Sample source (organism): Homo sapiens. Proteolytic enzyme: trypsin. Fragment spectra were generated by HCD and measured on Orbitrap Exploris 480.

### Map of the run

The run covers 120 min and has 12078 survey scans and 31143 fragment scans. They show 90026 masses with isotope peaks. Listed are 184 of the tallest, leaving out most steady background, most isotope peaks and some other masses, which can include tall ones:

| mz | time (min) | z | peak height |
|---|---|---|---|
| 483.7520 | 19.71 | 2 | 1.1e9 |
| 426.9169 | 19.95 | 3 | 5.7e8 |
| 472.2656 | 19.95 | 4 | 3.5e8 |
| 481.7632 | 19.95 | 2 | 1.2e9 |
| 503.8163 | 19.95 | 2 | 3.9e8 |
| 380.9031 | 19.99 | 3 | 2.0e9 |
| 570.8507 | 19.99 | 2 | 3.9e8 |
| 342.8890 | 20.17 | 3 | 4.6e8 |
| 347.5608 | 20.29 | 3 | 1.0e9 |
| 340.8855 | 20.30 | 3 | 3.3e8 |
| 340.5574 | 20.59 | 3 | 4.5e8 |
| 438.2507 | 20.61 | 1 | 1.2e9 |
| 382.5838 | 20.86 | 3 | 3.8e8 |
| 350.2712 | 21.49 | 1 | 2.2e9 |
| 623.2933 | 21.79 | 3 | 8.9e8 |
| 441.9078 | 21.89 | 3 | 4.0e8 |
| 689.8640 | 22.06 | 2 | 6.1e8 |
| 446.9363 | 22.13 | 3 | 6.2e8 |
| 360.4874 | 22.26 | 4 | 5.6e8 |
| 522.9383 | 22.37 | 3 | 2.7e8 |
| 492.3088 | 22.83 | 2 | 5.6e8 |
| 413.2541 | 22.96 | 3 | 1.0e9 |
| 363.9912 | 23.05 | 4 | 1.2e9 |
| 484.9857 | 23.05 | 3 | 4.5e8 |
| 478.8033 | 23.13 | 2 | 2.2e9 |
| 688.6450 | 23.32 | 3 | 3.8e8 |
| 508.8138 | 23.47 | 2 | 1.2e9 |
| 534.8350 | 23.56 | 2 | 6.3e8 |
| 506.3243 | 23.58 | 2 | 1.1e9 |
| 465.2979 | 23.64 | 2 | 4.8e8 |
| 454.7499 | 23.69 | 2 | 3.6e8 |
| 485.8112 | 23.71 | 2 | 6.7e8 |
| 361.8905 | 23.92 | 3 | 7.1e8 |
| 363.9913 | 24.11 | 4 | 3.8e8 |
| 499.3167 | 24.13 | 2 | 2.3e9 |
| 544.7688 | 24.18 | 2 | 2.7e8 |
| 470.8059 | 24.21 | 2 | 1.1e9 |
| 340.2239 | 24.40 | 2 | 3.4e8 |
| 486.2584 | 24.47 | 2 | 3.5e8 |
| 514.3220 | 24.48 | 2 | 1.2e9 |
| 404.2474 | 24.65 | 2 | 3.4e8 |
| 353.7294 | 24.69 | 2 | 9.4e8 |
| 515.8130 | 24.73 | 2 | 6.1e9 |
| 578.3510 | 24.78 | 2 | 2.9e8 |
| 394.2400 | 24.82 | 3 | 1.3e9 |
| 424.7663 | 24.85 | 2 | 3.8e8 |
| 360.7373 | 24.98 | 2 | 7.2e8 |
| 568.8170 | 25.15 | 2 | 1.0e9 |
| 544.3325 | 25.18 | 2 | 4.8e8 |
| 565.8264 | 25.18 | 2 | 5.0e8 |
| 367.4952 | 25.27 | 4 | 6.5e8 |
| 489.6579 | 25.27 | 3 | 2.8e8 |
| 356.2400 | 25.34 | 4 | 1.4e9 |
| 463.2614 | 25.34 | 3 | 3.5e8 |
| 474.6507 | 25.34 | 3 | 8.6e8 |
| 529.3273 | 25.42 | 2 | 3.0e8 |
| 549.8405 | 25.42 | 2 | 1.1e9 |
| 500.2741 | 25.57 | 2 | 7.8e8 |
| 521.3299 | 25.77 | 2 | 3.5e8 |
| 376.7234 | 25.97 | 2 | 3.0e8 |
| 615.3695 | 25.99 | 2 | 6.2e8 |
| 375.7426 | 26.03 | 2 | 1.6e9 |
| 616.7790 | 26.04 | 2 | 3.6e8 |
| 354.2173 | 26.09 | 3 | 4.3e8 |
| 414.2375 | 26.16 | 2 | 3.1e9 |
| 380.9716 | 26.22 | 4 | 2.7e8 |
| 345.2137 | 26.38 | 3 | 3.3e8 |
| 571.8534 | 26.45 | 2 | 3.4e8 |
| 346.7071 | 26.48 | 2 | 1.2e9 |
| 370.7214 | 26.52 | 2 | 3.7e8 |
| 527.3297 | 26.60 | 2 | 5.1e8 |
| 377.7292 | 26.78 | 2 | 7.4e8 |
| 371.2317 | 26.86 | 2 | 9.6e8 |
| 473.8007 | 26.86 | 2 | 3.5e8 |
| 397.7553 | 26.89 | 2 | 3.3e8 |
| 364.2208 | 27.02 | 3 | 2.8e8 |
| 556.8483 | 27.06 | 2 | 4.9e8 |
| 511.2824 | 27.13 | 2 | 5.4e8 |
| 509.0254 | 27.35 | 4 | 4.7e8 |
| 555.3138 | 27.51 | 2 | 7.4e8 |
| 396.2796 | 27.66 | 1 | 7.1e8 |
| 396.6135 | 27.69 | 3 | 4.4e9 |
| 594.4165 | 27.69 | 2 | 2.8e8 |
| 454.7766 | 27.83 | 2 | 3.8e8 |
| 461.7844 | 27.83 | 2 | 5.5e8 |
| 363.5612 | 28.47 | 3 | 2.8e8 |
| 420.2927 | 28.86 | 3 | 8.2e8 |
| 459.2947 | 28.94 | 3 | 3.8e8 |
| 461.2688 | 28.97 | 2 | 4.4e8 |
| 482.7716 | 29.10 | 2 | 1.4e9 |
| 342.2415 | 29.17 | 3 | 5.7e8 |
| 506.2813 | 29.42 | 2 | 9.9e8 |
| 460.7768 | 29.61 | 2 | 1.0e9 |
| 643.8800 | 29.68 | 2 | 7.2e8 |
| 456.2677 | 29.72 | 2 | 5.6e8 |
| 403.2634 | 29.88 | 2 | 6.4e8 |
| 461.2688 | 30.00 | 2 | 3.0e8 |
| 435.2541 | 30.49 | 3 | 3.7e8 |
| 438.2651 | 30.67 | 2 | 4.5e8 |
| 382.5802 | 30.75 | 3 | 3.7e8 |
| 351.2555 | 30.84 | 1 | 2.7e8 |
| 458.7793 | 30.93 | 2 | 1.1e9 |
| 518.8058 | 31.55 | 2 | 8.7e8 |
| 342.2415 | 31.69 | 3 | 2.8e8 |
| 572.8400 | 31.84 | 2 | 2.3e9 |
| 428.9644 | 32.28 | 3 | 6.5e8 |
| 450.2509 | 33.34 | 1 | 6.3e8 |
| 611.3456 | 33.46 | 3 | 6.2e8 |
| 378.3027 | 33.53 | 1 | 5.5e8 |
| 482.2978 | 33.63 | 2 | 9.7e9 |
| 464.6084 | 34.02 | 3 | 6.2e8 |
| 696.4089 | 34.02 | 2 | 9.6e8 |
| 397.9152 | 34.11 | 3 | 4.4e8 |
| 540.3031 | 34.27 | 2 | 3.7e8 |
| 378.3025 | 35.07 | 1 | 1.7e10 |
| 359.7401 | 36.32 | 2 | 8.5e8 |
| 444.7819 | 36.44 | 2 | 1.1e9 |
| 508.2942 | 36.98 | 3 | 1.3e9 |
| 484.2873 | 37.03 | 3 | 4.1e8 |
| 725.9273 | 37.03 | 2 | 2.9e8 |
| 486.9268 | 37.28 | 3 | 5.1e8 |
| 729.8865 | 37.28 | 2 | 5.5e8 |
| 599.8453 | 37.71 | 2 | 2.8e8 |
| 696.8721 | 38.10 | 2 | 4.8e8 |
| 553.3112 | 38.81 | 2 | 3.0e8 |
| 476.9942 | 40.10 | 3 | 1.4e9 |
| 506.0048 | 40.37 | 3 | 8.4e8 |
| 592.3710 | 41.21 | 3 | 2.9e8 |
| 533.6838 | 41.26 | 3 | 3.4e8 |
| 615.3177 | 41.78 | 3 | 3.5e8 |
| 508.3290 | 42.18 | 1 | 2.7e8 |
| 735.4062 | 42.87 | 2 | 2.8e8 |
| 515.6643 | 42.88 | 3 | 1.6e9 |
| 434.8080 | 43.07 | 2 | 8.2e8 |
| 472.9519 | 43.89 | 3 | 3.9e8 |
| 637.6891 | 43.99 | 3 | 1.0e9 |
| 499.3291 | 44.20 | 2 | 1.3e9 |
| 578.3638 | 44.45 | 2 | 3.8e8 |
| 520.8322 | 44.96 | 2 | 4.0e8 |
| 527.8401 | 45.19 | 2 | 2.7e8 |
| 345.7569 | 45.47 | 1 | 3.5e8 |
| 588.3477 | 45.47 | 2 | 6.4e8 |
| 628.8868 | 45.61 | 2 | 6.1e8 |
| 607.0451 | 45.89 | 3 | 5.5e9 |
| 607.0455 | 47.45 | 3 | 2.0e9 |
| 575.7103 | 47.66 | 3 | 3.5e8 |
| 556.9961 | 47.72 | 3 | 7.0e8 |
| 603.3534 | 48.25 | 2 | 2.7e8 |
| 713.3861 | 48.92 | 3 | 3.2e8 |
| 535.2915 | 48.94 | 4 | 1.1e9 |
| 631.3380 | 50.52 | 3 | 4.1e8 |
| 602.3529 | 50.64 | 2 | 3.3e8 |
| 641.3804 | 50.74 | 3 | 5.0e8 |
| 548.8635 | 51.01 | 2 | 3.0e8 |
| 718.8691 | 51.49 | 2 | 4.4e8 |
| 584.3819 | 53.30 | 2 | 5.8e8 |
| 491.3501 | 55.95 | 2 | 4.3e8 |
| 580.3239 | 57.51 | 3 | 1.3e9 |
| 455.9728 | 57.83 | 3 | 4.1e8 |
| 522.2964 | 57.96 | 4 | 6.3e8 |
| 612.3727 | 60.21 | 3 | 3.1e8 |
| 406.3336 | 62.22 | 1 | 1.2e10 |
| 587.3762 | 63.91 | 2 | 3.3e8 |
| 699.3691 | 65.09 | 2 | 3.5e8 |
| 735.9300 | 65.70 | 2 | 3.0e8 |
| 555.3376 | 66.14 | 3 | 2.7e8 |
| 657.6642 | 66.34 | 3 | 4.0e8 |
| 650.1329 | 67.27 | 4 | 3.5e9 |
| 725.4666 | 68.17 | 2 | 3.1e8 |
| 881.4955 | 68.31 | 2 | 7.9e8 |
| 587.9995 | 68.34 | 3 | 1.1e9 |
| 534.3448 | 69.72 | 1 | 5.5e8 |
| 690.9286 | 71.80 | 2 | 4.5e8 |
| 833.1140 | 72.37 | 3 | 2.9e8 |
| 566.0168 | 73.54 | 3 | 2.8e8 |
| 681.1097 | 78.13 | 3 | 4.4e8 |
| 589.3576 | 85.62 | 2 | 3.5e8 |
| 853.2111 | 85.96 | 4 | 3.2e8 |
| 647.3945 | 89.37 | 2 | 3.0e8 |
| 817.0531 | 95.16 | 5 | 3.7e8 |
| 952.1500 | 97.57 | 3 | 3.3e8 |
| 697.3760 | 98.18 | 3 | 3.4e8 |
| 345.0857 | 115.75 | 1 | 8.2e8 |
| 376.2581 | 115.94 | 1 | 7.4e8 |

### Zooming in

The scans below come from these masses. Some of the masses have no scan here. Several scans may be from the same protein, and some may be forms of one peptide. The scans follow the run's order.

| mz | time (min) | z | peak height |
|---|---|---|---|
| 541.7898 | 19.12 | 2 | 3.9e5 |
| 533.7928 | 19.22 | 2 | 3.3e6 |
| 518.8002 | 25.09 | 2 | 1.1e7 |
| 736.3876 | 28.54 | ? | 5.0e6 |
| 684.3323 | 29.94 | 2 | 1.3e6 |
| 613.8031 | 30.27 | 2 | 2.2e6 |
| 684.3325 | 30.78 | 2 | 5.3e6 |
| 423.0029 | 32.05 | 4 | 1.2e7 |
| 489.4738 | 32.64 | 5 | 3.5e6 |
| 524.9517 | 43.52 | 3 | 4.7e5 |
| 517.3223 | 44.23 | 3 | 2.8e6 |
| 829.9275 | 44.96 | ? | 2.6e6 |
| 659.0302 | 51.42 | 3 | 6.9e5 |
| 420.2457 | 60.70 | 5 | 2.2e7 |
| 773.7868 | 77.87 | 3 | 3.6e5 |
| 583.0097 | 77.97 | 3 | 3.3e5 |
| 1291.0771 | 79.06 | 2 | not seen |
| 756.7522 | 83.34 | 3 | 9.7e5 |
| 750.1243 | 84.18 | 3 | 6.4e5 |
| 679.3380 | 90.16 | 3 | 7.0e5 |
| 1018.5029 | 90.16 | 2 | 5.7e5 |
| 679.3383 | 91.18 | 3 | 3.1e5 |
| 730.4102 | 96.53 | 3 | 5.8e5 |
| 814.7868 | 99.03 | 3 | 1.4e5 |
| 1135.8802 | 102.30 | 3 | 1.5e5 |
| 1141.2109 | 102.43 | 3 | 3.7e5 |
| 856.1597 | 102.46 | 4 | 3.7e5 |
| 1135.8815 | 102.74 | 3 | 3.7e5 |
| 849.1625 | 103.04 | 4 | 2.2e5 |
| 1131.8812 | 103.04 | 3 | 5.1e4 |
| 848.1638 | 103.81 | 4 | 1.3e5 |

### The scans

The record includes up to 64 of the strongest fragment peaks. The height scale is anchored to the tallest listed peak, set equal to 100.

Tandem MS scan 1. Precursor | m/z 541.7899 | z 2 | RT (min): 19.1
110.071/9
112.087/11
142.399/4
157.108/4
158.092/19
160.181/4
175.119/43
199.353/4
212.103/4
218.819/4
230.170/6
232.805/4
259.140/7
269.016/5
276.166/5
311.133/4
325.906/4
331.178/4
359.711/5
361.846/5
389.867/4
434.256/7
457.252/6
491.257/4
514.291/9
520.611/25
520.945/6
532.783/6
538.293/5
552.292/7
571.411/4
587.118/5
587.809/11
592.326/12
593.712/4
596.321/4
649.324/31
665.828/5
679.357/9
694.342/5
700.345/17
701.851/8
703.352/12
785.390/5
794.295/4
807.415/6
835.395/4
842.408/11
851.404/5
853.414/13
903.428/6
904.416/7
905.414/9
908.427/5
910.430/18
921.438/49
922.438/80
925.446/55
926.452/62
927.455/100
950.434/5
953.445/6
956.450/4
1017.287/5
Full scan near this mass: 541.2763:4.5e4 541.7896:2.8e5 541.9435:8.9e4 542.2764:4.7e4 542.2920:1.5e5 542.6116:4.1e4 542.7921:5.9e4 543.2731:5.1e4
Ion assignments: y1 at 175.119, y2 at 276.166, y4 at 491.257, y6 at 649.324, b1 at 434.256, b3 at 592.326, b4 at 679.357, b5 at 807.415, y1-18 at 157.108, y1-17 at 158.092, y2-17 at 259.140, precursor-18(2+) at 532.783, R-17 immonium at 112.087
Top hit: [TMTpro]-ESASQTR (95%)

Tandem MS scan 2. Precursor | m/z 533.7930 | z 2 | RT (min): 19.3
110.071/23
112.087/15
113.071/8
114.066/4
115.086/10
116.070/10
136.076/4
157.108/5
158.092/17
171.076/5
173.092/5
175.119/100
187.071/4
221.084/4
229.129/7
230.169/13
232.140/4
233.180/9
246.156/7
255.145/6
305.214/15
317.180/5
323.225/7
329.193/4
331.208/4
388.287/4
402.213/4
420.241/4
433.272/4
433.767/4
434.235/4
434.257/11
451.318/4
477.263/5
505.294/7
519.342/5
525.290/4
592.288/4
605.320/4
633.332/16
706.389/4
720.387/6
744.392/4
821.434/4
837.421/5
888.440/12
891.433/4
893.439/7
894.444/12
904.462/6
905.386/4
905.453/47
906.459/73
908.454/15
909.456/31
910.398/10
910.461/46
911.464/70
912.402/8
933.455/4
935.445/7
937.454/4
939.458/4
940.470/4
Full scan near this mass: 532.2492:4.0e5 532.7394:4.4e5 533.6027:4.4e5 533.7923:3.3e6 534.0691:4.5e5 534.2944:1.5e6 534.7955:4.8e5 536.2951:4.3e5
Ion assignments: y1 at 175.119, y2 at 246.156, y4 at 434.235, y6 at 633.332, b1 at 434.257, b2 at 505.294, b4 at 720.387, b5 at 821.434, y1-18 at 157.108, y1-17 at 158.092, y2-17 at 229.129, y3-18 at 329.193, R-17 immonium at 112.087, cleaved tag at 305.214
Top hit: [TMTpro]-EAQSTAR (95%)

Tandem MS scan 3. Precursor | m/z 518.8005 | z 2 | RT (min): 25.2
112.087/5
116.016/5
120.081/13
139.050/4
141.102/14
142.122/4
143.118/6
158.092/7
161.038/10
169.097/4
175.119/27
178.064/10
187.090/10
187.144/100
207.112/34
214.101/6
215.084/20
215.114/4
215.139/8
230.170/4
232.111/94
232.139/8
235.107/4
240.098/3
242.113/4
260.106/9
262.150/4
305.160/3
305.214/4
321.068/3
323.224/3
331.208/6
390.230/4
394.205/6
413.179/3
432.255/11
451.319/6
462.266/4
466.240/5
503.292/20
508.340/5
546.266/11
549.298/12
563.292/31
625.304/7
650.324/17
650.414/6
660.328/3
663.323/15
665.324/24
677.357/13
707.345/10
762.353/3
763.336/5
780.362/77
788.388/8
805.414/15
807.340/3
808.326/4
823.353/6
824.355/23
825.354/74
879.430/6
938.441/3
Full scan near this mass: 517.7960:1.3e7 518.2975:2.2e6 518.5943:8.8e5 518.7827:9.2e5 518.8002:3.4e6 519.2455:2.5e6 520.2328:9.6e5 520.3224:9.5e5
Ion assignments: none
Top hit: no confident match

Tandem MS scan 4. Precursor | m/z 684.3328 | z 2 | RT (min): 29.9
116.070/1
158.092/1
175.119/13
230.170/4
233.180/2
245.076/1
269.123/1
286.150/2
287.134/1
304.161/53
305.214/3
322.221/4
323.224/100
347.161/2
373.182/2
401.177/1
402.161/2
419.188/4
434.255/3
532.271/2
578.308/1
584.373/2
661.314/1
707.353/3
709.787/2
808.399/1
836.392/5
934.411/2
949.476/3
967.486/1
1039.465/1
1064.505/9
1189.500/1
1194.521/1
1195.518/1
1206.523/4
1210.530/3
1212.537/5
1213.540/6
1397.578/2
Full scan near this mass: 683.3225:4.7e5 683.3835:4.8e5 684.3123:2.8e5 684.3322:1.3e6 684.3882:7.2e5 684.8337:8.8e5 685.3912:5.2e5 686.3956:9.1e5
Ion assignments: y1 at 175.119, y2 at 304.161, y3 at 419.188, y4 at 532.271, y5 at 661.314, y8 at 934.411, b1 at 434.255, b3 at 578.308, b4 at 707.353, b5 at 836.392, b6 at 949.476, b7 at 1064.505, y1-17 at 158.092, y2-18 at 286.150, y2-17 at 287.134, y3-18 at 401.177, y3-17 at 402.161, a5 at 808.399, int. DE at 245.076, cleaved tag at 305.214
Top hit: [TMTpro]-ESGEELDER (99%)

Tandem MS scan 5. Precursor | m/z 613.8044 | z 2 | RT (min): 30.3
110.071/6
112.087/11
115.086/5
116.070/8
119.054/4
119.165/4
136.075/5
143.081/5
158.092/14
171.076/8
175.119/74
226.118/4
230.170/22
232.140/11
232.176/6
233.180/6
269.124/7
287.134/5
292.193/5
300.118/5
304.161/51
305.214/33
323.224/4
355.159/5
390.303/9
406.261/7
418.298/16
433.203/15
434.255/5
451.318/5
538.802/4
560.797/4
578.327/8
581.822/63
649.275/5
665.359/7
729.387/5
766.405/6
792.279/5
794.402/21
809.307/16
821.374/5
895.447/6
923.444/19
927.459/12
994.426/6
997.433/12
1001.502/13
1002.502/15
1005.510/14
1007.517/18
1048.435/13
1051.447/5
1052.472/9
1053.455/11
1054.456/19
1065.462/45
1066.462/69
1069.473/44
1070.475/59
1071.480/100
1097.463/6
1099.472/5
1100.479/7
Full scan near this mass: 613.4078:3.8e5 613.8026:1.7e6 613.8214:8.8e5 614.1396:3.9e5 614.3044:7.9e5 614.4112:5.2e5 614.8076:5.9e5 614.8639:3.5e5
Ion assignments: y1 at 175.119, y2 at 304.161, y3 at 433.203, y5 at 649.275, y6 at 809.307, b1 at 418.298, b2 at 578.327, b3 at 665.359, b4 at 794.402, b5 at 923.444, y1-17 at 158.092, y2-17 at 287.134, y6-17 at 792.279, a1 at 390.303, a4 at 766.405, a5 at 895.447, R-17 immonium at 112.087, cleaved tag at 305.214
Top hit: [TMTpro]-IC[Carbamidomethyl]SEEER (99%)

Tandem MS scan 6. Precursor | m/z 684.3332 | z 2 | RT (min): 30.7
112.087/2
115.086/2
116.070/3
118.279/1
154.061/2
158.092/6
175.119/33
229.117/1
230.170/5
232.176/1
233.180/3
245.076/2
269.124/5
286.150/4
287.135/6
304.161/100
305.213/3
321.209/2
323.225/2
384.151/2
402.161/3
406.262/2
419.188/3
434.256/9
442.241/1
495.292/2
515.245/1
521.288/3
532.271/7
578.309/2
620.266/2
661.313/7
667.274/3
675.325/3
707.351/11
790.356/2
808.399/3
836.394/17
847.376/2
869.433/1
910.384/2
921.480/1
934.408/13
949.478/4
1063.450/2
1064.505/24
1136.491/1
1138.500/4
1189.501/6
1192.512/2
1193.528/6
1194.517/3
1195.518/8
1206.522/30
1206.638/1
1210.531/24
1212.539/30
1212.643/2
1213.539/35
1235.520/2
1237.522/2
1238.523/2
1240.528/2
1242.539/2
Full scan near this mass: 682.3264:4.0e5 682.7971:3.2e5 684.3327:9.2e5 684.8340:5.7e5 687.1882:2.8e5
The same precursor as scan 4. Shared peaks include that scan's b6, b7, y1, y2, y3, y4, y5 and y8.
Ion assignments: y1 at 175.119, y2 at 304.161, y3 at 419.188, y4 at 532.271, y5 at 661.313, y6 at 790.356, y7 at 847.376, y8 at 934.408, b1 at 434.256, b2 at 521.288, b3 at 578.309, b4 at 707.351, b5 at 836.394, b6 at 949.478, b7 at 1064.505, y1-17 at 158.092, y2-18 at 286.150, y2-17 at 287.135, y3-17 at 402.161, y4-17 at 515.245, a1 at 406.262, a5 at 808.399, a6 at 921.480, precursor-18(2+) at 675.325, int. LD at 229.117, int. DE at 245.076, R-17 immonium at 112.087, cleaved tag at 305.213
Top hit: [TMTpro]-ESGEELDER (99%)

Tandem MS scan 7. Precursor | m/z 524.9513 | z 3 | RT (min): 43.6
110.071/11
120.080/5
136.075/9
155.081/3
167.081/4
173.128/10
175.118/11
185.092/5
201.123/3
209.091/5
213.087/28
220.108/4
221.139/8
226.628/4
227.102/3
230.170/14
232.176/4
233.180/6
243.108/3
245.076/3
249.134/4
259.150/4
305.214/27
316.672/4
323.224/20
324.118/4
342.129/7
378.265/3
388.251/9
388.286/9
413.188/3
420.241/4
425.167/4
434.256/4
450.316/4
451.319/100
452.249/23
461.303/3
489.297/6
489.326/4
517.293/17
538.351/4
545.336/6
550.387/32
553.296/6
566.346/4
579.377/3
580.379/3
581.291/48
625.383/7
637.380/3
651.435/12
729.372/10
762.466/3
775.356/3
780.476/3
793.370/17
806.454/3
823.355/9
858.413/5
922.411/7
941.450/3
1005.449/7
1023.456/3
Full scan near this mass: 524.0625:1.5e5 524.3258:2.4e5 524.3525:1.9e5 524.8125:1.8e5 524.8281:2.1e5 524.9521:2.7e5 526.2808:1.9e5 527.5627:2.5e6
Ion assignments: y1 at 451.319, y2 at 550.387, y3 at 651.435, y4 at 780.476, b1 at 452.249, b2 at 581.291, b4 at 793.370, b5 at 922.411, b6 at 1023.456, y4-18 at 762.466, b2-64 at 517.293, b4-64 at 729.372, b4-18 at 775.356, b5-64 at 858.413, b6-18 at 1005.449, a2 at 553.296, int. TV-28 at 173.128, int. PD-28 at 185.092, int. TV at 201.123, int. EP-18 at 209.091, int. PD at 213.087, int. EP at 227.102, int. DE at 245.076, int. EPD-18 at 324.118, int. EPD at 342.129, cleaved tag at 305.214
Top hit: [TMTpro]-M[Oxidation]EPDETVK[TMTpro] (99%)

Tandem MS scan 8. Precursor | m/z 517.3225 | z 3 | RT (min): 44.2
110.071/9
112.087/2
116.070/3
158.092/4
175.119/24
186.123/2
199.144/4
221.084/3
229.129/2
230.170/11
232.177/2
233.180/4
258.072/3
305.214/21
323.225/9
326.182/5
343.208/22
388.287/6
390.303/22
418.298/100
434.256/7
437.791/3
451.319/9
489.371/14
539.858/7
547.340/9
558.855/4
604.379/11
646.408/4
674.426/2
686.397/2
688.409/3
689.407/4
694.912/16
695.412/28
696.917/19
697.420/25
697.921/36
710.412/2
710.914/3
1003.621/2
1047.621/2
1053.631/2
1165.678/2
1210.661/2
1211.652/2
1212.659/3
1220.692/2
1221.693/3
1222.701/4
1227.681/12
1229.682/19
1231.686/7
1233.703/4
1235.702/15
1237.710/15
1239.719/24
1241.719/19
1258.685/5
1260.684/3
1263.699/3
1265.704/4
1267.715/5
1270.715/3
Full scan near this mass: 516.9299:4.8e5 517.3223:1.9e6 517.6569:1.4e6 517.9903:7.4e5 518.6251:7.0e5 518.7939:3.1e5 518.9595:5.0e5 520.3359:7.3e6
Ion assignments: y1 at 175.119, y3 at 343.208, y6 at 1003.621, y7(2+) at 558.855, b1 at 434.256, b2 at 547.340, b3 at 646.408, b4(2+) at 539.858, b5(2+) at 604.379, y1-17 at 158.092, y2-17 at 229.129, y3-17 at 326.182, R-17 immonium at 112.087, cleaved tag at 305.214
Top hit: [TMTpro]-ELVK[TMTpro]EPAR (99%)

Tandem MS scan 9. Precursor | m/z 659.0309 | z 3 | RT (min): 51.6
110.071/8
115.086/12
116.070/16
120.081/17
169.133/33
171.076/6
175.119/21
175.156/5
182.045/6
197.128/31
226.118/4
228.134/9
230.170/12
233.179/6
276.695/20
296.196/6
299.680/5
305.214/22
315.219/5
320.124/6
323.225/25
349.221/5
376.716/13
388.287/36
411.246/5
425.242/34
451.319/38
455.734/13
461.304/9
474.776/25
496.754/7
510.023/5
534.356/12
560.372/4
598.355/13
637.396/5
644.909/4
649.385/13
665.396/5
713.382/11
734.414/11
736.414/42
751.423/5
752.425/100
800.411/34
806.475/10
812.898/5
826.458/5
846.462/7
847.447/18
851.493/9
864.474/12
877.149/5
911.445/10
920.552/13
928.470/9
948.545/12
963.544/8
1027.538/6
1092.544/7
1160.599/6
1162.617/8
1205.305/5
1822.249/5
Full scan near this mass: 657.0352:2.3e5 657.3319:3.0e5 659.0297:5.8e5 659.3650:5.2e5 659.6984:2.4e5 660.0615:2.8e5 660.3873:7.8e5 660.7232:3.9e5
Ion assignments: y1 at 451.319, y2 at 598.355, y2(2+) at 299.680, y3 at 713.382, y4 at 800.411, y5 at 928.470, y6 at 1027.538, b3 at 637.396, b4 at 752.425, b4(2+) at 376.716, b5(2+) at 425.242, b6 at 948.545, b6(2+) at 474.776, y2-64 at 534.356, y3-64 at 649.385, y4-64 at 736.414, y5-64 at 864.474, y5-17 at 911.445, y5-18(2+) at 455.734, y6-64 at 963.544, b4-18 at 734.414, a6 at 920.552, int. PV-28 at 169.133, int. PV at 197.128, int. VQ at 228.134, int. PVV at 296.196, int. FGD at 320.124, F immonium at 120.081, cleaved tag at 305.214
Top hit: K[TMTpro]FGDPVVQSDM[Oxidation]K[TMTpro] (70%) or [TMTpro]-KFGDPVVQSDM[Oxidation]K[TMTpro] (30%)

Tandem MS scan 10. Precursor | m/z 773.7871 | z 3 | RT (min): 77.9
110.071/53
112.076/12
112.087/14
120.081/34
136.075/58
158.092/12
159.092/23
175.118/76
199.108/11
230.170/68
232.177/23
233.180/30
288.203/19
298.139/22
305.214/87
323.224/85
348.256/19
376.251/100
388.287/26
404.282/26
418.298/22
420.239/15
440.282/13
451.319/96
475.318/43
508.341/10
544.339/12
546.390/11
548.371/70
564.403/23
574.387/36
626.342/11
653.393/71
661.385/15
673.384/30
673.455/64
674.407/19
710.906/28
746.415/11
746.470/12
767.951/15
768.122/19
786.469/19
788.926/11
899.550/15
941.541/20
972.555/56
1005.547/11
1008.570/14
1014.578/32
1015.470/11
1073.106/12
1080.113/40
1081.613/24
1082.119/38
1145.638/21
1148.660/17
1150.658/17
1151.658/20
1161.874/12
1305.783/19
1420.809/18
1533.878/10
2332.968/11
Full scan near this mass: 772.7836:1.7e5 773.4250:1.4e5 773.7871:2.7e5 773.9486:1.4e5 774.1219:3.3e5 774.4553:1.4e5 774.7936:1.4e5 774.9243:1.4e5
Ion assignments: y1 at 175.118, y2 at 288.203, y9 at 1305.783, y9(2+) at 653.393, y10 at 1420.809, y10(2+) at 710.906, y11 at 1533.878, y15(2+) at 972.555, b1 at 376.251, b3 at 544.339, b4 at 673.384, b5 at 786.469, b6 at 899.550, b7 at 1014.578, y1-17 at 158.092, a1 at 348.256, int. PAE at 298.139, R-17 immonium at 112.087, cleaved tag at 305.214
Top hit: [TMTpro]-APAEILN[Deamidated]GK[TMTpro]EISAQIR (99%)

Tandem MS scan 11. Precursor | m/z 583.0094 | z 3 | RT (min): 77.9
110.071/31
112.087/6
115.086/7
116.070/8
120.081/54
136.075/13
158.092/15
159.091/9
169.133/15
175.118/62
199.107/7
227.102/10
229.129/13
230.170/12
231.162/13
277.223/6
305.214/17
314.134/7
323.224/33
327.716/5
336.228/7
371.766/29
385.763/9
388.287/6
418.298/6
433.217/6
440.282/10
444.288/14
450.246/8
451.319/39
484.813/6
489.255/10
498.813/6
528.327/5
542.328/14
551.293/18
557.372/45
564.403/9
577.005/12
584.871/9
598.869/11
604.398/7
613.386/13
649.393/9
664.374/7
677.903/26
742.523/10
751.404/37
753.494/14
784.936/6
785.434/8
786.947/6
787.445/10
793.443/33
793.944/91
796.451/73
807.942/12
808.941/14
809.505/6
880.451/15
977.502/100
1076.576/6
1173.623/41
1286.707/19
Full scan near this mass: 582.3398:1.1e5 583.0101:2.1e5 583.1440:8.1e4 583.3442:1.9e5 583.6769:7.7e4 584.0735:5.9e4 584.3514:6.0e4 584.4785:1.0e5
Ion assignments: y1 at 175.118, y4 at 450.246, y5 at 551.293, y6 at 664.374, y7 at 751.404, y8 at 880.451, y9 at 977.502, y9(2+) at 489.255, y10 at 1076.576, y11 at 1173.623, y12 at 1286.707, b1(2+) at 231.162, b3(2+) at 336.228, b4(2+) at 385.763, b6(2+) at 498.813, b7(2+) at 542.328, b8(2+) at 598.869, b9(2+) at 649.393, b10(2+) at 677.903, y1-17 at 158.092, y2-17 at 229.129, y4-17 at 433.217, b2-17 at 557.372, b3-17(2+) at 327.716, b4-17 at 753.494, precursor-18(3+) at 577.005, int. PE-28 at 199.107, int. PE at 227.102, int. PES at 314.134, R-17 immonium at 112.087, F immonium at 120.081, cleaved tag at 305.214
Top hit: [TMTpro]-RLPVPESITGFAR (99%)

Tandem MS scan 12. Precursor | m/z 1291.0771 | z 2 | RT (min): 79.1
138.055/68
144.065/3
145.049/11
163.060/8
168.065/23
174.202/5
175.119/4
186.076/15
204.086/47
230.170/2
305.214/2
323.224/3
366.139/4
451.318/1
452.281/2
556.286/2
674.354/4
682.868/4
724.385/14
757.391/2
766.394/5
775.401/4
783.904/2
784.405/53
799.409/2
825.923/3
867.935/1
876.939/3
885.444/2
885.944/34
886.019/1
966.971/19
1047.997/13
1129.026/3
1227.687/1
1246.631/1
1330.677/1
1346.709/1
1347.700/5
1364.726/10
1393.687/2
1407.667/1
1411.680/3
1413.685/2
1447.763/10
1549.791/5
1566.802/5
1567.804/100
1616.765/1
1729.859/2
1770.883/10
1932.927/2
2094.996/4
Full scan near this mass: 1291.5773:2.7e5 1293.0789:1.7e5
Ion assignments: y1 at 175.119, y4 at 556.286, y7 at 799.409, b1 at 452.281, y6-18 at 724.385, HexNAc fragment at 138.055, HexNAc fragment at 144.065, HexNAc-2H2O at 168.065, HexNAc-H2O at 186.076, HexNAc at 204.086, HexHexNAc at 366.139, Y0(2+) at 682.868, Y1(2+) at 784.405, Y2(2+) at 885.944, Y3(2+) at 966.971, Y4(2+) at 1047.997, Y5(2+) at 1129.026, Y0 at 1364.726, Y1 at 1567.804, Y2 at 1770.883, Y3 at 1932.927, Y4 at 2094.996, cleaved tag at 305.214
Top hit: [TMTpro]-FN[Glycan:HexNAc2Hex5]GSVSFFR (90%)

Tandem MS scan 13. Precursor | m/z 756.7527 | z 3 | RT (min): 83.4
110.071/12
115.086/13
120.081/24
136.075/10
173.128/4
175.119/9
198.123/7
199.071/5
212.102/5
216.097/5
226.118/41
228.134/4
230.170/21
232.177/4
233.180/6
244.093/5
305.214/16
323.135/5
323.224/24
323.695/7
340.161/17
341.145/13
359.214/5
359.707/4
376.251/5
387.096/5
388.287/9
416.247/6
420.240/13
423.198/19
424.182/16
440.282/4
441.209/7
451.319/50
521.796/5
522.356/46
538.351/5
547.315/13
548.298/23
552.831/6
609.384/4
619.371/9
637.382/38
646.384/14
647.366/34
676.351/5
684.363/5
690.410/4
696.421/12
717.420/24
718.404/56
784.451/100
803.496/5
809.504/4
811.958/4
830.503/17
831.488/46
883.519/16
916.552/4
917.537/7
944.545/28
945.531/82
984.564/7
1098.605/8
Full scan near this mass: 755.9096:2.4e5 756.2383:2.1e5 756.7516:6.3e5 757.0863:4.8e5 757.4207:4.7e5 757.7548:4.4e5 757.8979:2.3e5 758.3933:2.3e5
Ion assignments: y1 at 451.319, y2 at 522.356, y3 at 637.382, y4 at 784.451, y5 at 883.519, y6 at 984.564, y7 at 1098.605, b1 at 420.240, b2 at 548.298, b3 at 647.366, b4 at 718.404, b5 at 831.488, b6 at 945.531, a3 at 619.371, a4 at 690.410, a5 at 803.496, a6 at 917.537, int. PQ-28 at 198.123, int. NP at 212.102, int. NT at 216.097, int. PQ at 226.118, int. QV at 228.134, int. NPQ at 340.161, int. PQNT at 441.209, F immonium at 120.081, cleaved tag at 305.214
Top hit: [TMTpro]-N[Deamidated]QVALNPQNTVFDAK[TMTpro] (98%)

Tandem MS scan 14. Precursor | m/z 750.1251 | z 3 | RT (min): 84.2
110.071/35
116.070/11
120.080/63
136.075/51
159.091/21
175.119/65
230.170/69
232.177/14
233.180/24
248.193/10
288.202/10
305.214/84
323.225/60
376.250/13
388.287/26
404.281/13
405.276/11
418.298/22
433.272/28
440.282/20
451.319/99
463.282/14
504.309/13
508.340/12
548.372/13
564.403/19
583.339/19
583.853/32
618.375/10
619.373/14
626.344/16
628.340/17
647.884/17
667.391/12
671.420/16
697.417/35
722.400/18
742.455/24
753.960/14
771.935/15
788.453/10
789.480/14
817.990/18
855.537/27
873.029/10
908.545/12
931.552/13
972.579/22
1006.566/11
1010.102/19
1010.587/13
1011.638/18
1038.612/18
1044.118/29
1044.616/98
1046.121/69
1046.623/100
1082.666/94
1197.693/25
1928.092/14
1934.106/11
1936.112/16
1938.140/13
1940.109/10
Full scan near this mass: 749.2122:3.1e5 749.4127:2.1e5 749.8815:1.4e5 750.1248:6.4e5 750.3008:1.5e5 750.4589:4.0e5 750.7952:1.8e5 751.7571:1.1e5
Ion assignments: none
Top hit: no peptide assigned

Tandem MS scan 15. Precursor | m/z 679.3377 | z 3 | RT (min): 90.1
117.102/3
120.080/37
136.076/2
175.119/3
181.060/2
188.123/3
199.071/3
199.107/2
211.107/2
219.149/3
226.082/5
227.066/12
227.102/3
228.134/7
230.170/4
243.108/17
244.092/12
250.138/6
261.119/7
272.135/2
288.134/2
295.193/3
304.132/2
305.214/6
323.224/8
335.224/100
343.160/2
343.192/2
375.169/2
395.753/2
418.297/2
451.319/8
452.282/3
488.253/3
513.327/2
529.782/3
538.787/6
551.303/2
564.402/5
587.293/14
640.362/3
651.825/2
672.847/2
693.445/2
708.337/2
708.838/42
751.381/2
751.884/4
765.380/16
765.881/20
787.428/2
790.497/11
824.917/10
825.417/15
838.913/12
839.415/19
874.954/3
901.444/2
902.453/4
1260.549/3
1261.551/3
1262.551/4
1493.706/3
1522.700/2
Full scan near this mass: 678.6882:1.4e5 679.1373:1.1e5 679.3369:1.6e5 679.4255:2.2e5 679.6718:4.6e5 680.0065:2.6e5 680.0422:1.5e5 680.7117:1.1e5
Ion assignments: y2 at 261.119, b1 at 452.282, b3 at 640.362, b4 at 787.428, b5 at 902.453, b6(2+) at 529.782, b7(2+) at 587.293, b9(2+) at 708.838, b10(2+) at 765.380, b11(2+) at 838.913, y2-18 at 243.108, y2-17 at 244.092, y3-17 at 343.160, F immonium at 120.080, cleaved tag at 305.214, b10(2+) isotope at 765.881, b11(2+) isotope at 839.415
Top hit: [TMTpro]-FSTFDRDQDLFVQN (99%)

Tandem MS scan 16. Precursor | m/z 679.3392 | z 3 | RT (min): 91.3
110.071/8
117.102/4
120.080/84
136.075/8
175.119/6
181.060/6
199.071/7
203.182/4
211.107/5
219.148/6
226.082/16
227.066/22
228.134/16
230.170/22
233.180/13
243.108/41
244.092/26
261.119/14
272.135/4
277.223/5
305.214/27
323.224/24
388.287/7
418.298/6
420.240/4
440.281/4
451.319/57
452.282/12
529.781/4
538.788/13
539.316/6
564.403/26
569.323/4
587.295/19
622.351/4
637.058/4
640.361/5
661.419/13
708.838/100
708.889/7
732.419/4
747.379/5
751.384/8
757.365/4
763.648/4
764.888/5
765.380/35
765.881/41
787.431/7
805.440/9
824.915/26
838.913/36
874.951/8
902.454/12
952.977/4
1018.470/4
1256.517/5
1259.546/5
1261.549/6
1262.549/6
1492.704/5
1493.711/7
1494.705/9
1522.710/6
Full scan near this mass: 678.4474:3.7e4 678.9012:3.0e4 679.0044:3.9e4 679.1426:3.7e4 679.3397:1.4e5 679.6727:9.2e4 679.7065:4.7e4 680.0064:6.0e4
Same precursor as scan 15. Recurring here: scan 15's b4, b5, b6(2+), b7(2+), b9(2+), b10(2+), b11(2+) and y2.
Ion assignments: y2 at 261.119, b1 at 452.282, b2 at 539.316, b3 at 640.361, b4 at 787.431, b5 at 902.454, b6(2+) at 529.781, b7(2+) at 587.295, b9(2+) at 708.838, b10(2+) at 765.380, b11(2+) at 838.913, y2-18 at 243.108, y2-17 at 244.092, b3-18 at 622.351, F immonium at 120.080, cleaved tag at 305.214, b10(2+) isotope at 765.881
Top hit: [TMTpro]-FSTFDRDQDLFVQN (99%)

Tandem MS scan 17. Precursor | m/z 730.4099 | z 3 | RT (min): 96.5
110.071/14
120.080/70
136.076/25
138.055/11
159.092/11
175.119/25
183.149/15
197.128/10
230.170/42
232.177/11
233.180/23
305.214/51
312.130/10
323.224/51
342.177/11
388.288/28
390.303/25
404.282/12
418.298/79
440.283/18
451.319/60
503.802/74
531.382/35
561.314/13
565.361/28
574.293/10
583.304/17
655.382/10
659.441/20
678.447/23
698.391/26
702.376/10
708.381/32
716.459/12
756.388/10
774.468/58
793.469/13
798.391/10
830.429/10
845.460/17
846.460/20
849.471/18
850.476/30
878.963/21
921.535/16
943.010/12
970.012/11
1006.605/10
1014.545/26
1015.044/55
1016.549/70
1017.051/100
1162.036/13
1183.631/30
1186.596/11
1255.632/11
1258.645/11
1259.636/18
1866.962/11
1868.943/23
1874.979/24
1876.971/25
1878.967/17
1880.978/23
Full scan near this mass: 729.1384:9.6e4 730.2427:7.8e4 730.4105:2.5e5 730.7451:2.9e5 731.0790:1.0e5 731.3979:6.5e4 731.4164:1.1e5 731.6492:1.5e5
Ion assignments: y1 at 451.319, y2 at 565.361, y3 at 678.447, y4 at 793.469, y6 at 1006.605, y6(2+) at 503.802, y7(2+) at 561.314, y9(2+) at 708.381, b1 at 418.298, b2 at 531.382, b3 at 659.441, b4 at 774.468, b5 at 921.535, b7 at 1183.631, b10(2+) at 756.388, a1 at 390.303, F immonium at 120.080, cleaved tag at 305.214
Top hit: [TMTpro]-LLQDFFN[Deamidated]GRDLNK[TMTpro] (99%)

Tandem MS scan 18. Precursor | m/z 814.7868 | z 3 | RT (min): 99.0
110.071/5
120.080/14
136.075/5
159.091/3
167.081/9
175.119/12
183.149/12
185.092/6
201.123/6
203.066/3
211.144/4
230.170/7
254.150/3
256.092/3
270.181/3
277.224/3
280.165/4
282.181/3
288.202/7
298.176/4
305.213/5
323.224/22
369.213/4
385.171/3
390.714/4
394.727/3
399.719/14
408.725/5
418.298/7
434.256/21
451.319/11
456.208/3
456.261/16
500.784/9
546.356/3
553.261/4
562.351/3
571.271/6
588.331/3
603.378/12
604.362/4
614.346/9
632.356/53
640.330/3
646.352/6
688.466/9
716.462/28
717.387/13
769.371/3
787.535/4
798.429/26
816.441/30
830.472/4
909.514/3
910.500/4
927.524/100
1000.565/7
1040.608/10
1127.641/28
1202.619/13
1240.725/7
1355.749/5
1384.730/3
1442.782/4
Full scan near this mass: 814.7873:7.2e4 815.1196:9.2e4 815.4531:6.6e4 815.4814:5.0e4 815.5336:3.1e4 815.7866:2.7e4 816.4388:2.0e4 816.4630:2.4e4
Ion assignments: y1 at 175.119, y2 at 288.202, y5 at 646.352, y6 at 717.387, y7 at 830.472, y8 at 927.524, y9 at 1040.608, y10 at 1127.641, y11 at 1240.725, y12 at 1355.749, y13 at 1442.782, b1 at 434.256, b3 at 632.356, b5 at 816.441, b7 at 1000.565, b9 at 1202.619, y8-18 at 909.514, y8-17 at 910.500, b3-18 at 614.346, b5-18 at 798.429, b11-18 at 1384.730, a3 at 604.362, int. PS-18 at 167.081, int. LP-28 at 183.149, int. PS at 185.092, int. SI at 201.123, int. SD at 203.066, int. LP at 211.144, int. PSI-18 at 280.165, int. PIA at 282.181, int. PSI at 298.176, int. PSIA at 369.213, int. PSIASD at 571.271, int. PIATQE at 640.330, cleaved tag at 305.213
Top hit: [TMTpro]-EPTPSIASDISLPIATQELR (99%)

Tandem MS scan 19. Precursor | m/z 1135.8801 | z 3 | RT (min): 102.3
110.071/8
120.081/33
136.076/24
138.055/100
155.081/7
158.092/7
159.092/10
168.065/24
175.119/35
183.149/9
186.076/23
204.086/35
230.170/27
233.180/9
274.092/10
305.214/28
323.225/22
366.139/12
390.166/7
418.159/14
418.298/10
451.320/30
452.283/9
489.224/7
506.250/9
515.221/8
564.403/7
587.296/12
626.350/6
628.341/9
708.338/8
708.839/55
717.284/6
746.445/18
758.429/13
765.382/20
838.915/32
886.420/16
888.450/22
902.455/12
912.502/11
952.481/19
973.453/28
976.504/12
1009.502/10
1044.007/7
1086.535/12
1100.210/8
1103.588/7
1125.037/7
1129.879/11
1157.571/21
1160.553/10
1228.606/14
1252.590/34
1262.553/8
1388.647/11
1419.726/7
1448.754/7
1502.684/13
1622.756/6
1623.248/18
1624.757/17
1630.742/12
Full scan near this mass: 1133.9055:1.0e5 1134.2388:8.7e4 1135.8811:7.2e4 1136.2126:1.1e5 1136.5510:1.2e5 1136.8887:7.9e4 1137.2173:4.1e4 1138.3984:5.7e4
Against scan 16, this peptide measures about 1369.62 Da heavier. The peaks in common include that scan's b1, b5, b7(2+), b9(2+), b10(2+) and b11(2+). Moved by the same mass: scan 16's y2 to 1630.742 (y14 here).
Ion assignments: y1 at 175.119, y7 at 886.420, y8 at 973.453, y9 at 1086.535, y10 at 1157.571, y11 at 1228.606, y12 at 1388.647, y13 at 1502.684, y14 at 1630.742, y21(2+) at 1252.590, b1 at 452.283, b5 at 902.455, b7(2+) at 587.296, b9(2+) at 708.839, b10(2+) at 765.382, b11(2+) at 838.915, b12(2+) at 888.450, b13(2+) at 952.481, b14(2+) at 1009.502, b16(2+) at 1125.037, b17(2+) at 1160.553, y1-17 at 158.092, y3-18 at 506.250, precursor-18(3+) at 1129.879, int. DRDQ at 515.221, F immonium at 120.081, W immonium at 159.092, cleaved tag at 305.214
Top hit: [TMTpro]-FSTFDRDQDLFVQNC[Carbamidomethyl]AALSSGAFW[Oxidation]FR (70%)

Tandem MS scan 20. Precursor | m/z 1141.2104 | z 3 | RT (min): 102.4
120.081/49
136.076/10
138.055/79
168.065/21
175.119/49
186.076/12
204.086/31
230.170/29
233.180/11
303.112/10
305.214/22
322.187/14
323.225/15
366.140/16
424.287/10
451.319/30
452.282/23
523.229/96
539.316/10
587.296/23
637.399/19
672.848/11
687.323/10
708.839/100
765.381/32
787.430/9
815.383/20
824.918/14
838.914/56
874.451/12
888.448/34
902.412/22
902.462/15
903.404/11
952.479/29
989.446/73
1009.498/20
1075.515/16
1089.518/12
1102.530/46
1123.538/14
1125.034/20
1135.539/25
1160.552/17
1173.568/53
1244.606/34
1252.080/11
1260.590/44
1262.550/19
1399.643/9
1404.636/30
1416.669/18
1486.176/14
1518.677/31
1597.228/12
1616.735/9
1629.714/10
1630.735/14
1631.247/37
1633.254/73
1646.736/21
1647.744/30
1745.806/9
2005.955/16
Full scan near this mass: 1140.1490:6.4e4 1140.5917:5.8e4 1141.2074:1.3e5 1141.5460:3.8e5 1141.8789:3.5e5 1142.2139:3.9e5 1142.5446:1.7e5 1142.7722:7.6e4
Relative to scan 16, the neutral mass is about 1385.61 Da heavier. Recurring here: scan 16's b1, b2, b4, b5, b7(2+), b9(2+), b10(2+) and b11(2+). Shifted by that mass: scan 16's y2 to 1646.736 (y14 here).
Ion assignments: y1 at 175.119, y2 at 322.187, y4 at 687.323, y6 at 815.383, y7 at 902.412, y8 at 989.446, y9 at 1102.530, y11 at 1244.606, y12 at 1404.636, y13 at 1518.677, y14 at 1646.736, y15 at 1745.806, y17 at 2005.955, b1 at 452.282, b2 at 539.316, b4 at 787.430, b5 at 902.462, b7(2+) at 587.296, b9 at 1416.669, b9(2+) at 708.839, b10(2+) at 765.381, b11(2+) at 838.914, b12(2+) at 888.448, b13(2+) at 952.479, b14(2+) at 1009.498, b15(2+) at 1089.518, b16(2+) at 1125.034, b17(2+) at 1160.552, y3-17 at 523.229, y14-17 at 1629.714, b9-17 at 1399.643, a1 at 424.287, precursor-17(3+) at 1135.539, int. C[Carbamidomethyl]AA at 303.112, F immonium at 120.081, cleaved tag at 305.214, y14 isotope at 1647.744
Top hit: [TMTpro]-FSTFDRDQDLFVQNC[Carbamidomethyl]AALSSGAFW[Dioxidation]FR (90%)

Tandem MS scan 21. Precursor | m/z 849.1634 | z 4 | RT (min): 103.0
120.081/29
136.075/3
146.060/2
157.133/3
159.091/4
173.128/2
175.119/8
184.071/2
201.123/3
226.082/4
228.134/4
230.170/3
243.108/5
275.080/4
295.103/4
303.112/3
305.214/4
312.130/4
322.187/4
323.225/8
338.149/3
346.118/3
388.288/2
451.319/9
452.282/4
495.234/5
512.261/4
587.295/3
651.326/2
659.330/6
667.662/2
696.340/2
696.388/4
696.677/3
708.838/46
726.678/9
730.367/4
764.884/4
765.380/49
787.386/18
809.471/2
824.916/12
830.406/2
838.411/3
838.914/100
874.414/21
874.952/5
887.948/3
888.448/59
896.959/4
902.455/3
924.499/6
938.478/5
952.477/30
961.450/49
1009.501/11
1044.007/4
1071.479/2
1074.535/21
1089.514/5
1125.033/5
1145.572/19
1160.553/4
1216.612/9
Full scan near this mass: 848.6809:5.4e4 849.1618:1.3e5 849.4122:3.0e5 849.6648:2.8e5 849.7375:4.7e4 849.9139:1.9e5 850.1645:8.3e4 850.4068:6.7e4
Compared with scan 20, this peptide measures about 27.98 Da lighter. Shared peaks include scan 20's b12(2+), b13(2+), b14(2+), b15(2+), b16(2+), b17(2+), y1 and y2. Moved by the same mass: scan 20's y4 to 659.330, y6 to 787.386, y7 to 874.414, y8 to 961.450, y9 to 1074.535.
Ion assignments: y1 at 175.119, y2 at 322.187, y3 at 512.261, y4 at 659.330, y5 at 730.367, y6 at 787.386, y7 at 874.414, y8 at 961.450, y9 at 1074.535, y10 at 1145.572, y11 at 1216.612, b1 at 452.282, b5 at 902.455, b7(2+) at 587.295, b8(2+) at 651.326, b9(2+) at 708.838, b10(2+) at 765.380, b11(2+) at 838.914, b12(2+) at 888.448, b13(2+) at 952.477, b14(2+) at 1009.501, b15(2+) at 1089.514, b16(2+) at 1125.033, b17(2+) at 1160.553, y3-17 at 495.234, b11-17(2+) at 830.406, int. LS-28 at 173.128, int. LS at 201.123, int. VQ at 228.134, int. QN at 243.108, int. NC[Carbamidomethyl] at 275.080, int. C[Carbamidomethyl]AA at 303.112, int. FW[Trp->Kynurenin] at 338.149, int. NC[Carbamidomethyl]A at 346.118, F immonium at 120.081, W immonium at 159.091, cleaved tag at 305.214
Top hit: [TMTpro]-FSTFDRDQDLFVQNC[Carbamidomethyl]AALSSGAFW[Trp->Kynurenin]FR (90%)

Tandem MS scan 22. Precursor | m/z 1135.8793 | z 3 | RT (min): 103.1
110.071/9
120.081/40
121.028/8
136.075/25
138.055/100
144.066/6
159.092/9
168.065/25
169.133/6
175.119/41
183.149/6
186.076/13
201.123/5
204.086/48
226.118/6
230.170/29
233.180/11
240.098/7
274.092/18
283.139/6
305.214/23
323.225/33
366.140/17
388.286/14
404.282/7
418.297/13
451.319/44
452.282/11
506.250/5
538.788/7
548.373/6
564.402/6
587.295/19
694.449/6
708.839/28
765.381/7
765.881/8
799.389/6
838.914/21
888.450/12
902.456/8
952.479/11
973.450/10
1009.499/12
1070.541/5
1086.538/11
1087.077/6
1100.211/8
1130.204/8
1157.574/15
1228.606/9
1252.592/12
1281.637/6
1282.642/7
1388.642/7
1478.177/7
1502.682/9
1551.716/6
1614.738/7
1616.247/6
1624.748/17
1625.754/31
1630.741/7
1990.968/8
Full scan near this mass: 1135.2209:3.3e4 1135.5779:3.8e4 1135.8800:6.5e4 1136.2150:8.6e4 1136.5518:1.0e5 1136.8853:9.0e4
Compared with scan 21, the neutral mass is about 11.99 Da heavier. The peaks in common include that scan's b7(2+), b9(2+), b10(2+), b11(2+), b12(2+), b13(2+), b14(2+) and y1. Moved by the same mass: that scan's y6 to 799.389, y8 to 973.450, y9 to 1086.538, y10 to 1157.574, y11 to 1228.606.
Ion assignments: y1 at 175.119, y6 at 799.389, y8 at 973.450, y9 at 1086.538, y10 at 1157.574, y11 at 1228.606, y12 at 1388.642, y13 at 1502.682, y14 at 1630.741, y21(2+) at 1252.592, b1 at 452.282, b5 at 902.456, b7(2+) at 587.295, b9(2+) at 708.839, b10(2+) at 765.381, b11(2+) at 838.914, b12(2+) at 888.450, b13(2+) at 952.479, b14(2+) at 1009.499, b25(2+) at 1616.247, y3-18 at 506.250, precursor-17(3+) at 1130.204, F immonium at 120.081, W immonium at 159.092, cleaved tag at 305.214, b10(2+) isotope at 765.881
Top hit: [TMTpro]-FSTFDRDQDLFVQNC[Carbamidomethyl]AALSSGAFW[Oxidation]FR (70%)

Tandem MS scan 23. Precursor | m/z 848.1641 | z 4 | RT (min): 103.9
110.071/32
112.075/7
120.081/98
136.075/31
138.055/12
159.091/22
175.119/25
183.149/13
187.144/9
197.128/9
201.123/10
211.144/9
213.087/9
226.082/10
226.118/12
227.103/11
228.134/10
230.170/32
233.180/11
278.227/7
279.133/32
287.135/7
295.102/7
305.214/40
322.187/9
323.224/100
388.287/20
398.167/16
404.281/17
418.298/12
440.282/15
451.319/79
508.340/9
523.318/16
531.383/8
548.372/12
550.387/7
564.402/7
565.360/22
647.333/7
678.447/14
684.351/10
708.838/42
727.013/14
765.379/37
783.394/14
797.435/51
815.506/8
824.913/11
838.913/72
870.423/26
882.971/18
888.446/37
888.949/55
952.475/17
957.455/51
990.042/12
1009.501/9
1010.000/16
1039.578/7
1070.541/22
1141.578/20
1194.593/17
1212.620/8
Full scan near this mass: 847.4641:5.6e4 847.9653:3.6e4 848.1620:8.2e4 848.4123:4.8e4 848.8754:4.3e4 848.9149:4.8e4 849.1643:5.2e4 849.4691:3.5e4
Against scan 21, this peptide measures about 4.00 Da lighter. The peaks in common include that scan's b9(2+), b10(2+), b11(2+), b12(2+), b13(2+), b14(2+), y1 and y2. Moved by the same mass: that scan's y6 to 783.394, y7 to 870.423, y8 to 957.455, y9 to 1070.541, y10 to 1141.578.
Ion assignments: y1 at 175.119, y2 at 322.187, y6 at 783.394, y7 at 870.423, y8 at 957.455, y9 at 1070.541, y10 at 1141.578, y11 at 1212.620, b9(2+) at 708.838, b10(2+) at 765.379, b11(2+) at 838.913, b12(2+) at 888.446, b13(2+) at 952.475, b14(2+) at 1009.501, y11-18 at 1194.593, F immonium at 120.081, W immonium at 159.091, cleaved tag at 305.214, b12(2+) isotope at 888.949, b14(2+) isotope at 1010.000
Top hit: [TMTpro]-FSTFDRDQDLFVQNC[Carbamidomethyl]AALSSGAFWFR (99%)

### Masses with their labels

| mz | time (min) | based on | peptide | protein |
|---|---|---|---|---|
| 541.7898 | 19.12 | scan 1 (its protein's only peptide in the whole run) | [TMTpro]-ESASQTR | CRLF3 (rests on one peptide) |
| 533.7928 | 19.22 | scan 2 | [TMTpro]-EAQSTAR | NUMA1 |
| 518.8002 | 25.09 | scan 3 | unknown | - |
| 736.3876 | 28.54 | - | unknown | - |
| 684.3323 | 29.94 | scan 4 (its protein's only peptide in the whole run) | [TMTpro]-ESGEELDER | ADAMTSL4 (rests on one peptide) |
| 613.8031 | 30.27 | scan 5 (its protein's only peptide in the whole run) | [TMTpro]-IC[Carbamidomethyl]SEEER | CHCHD3 (rests on one peptide) |
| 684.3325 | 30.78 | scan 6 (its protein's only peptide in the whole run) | [TMTpro]-ESGEELDER | ADAMTSL4 (rests on one peptide) |
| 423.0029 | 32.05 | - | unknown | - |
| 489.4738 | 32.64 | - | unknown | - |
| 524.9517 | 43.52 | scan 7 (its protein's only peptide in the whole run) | [TMTpro]-M[Oxidation]EPDETVK[TMTpro] | RAD23A (rests on one peptide) |
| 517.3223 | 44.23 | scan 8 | [TMTpro]-ELVK[TMTpro]EPAR | NUMA1 |
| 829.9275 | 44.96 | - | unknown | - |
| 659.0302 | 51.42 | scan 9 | K[TMTpro]FGDPVVQSDM[Oxidation]K[TMTpro] (site uncertain) | HSPA1A |
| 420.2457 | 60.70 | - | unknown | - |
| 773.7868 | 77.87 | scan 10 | [TMTpro]-APAEILN[Deamidated]GK[TMTpro]EISAQIR | MTHFD1 |
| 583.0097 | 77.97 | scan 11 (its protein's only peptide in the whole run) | [TMTpro]-RLPVPESITGFAR | CISD2 (rests on one peptide) |
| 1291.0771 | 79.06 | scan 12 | [TMTpro]-FN[Glycan:HexNAc2Hex5]GSVSFFR | MFAP4 |
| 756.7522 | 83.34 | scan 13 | [TMTpro]-N[Deamidated]QVALNPQNTVFDAK[TMTpro] | HSPA1A |
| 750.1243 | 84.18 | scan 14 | unknown | - |
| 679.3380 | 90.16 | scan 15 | [TMTpro]-FSTFDRDQDLFVQN | MFAP4 |
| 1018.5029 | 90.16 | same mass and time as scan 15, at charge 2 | [TMTpro]-FSTFDRDQDLFVQN | MFAP4 |
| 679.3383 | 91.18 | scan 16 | [TMTpro]-FSTFDRDQDLFVQN | MFAP4 |
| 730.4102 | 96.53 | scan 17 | [TMTpro]-LLQDFFN[Deamidated]GRDLNK[TMTpro] | HSPA1A |
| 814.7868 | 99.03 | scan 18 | [TMTpro]-EPTPSIASDISLPIATQELR | ESYT2 |
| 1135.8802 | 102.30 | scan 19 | [TMTpro]-FSTFDRDQDLFVQNC[Carbamidomethyl]AALSSGAFW[Oxidation]FR (uncertain) | MFAP4, if the peptide is right |
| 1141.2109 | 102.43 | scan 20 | [TMTpro]-FSTFDRDQDLFVQNC[Carbamidomethyl]AALSSGAFW[Dioxidation]FR | MFAP4 |
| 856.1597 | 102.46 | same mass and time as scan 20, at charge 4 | [TMTpro]-FSTFDRDQDLFVQNC[Carbamidomethyl]AALSSGAFW[Dioxidation]FR | MFAP4 |
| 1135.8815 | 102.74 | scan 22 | [TMTpro]-FSTFDRDQDLFVQNC[Carbamidomethyl]AALSSGAFW[Oxidation]FR (uncertain) | MFAP4, if the peptide is right |
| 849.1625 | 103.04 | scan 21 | [TMTpro]-FSTFDRDQDLFVQNC[Carbamidomethyl]AALSSGAFW[Trp->Kynurenin]FR | MFAP4 |
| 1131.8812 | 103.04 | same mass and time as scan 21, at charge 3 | [TMTpro]-FSTFDRDQDLFVQNC[Carbamidomethyl]AALSSGAFW[Trp->Kynurenin]FR | MFAP4 |
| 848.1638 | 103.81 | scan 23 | [TMTpro]-FSTFDRDQDLFVQNC[Carbamidomethyl]AALSSGAFWFR | MFAP4 |

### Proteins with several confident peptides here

- Scans 2 and 8: 2 peptides of Nuclear mitotic apparatus protein 1 (NUMA1, Q14980). These scans cover residues 936-943 and 1497-1503 of its 2115 residues.
- Scans 9, 13 and 17: 3 peptides of Heat shock 70 kDa protein 1A (HSPA1A, P0DMV8). These scans cover residues 57-71, 77-88 and 349-361 of its 641 residues.
- Scans 12, 15, 16, 20, 21 and 23: 3 peptides of Microfibril-associated glycoprotein 4 (MFAP4, P55083). These scans cover residues 86-94 and 185-210 of its 255 residues. Scans 19 and 22 may belong here too.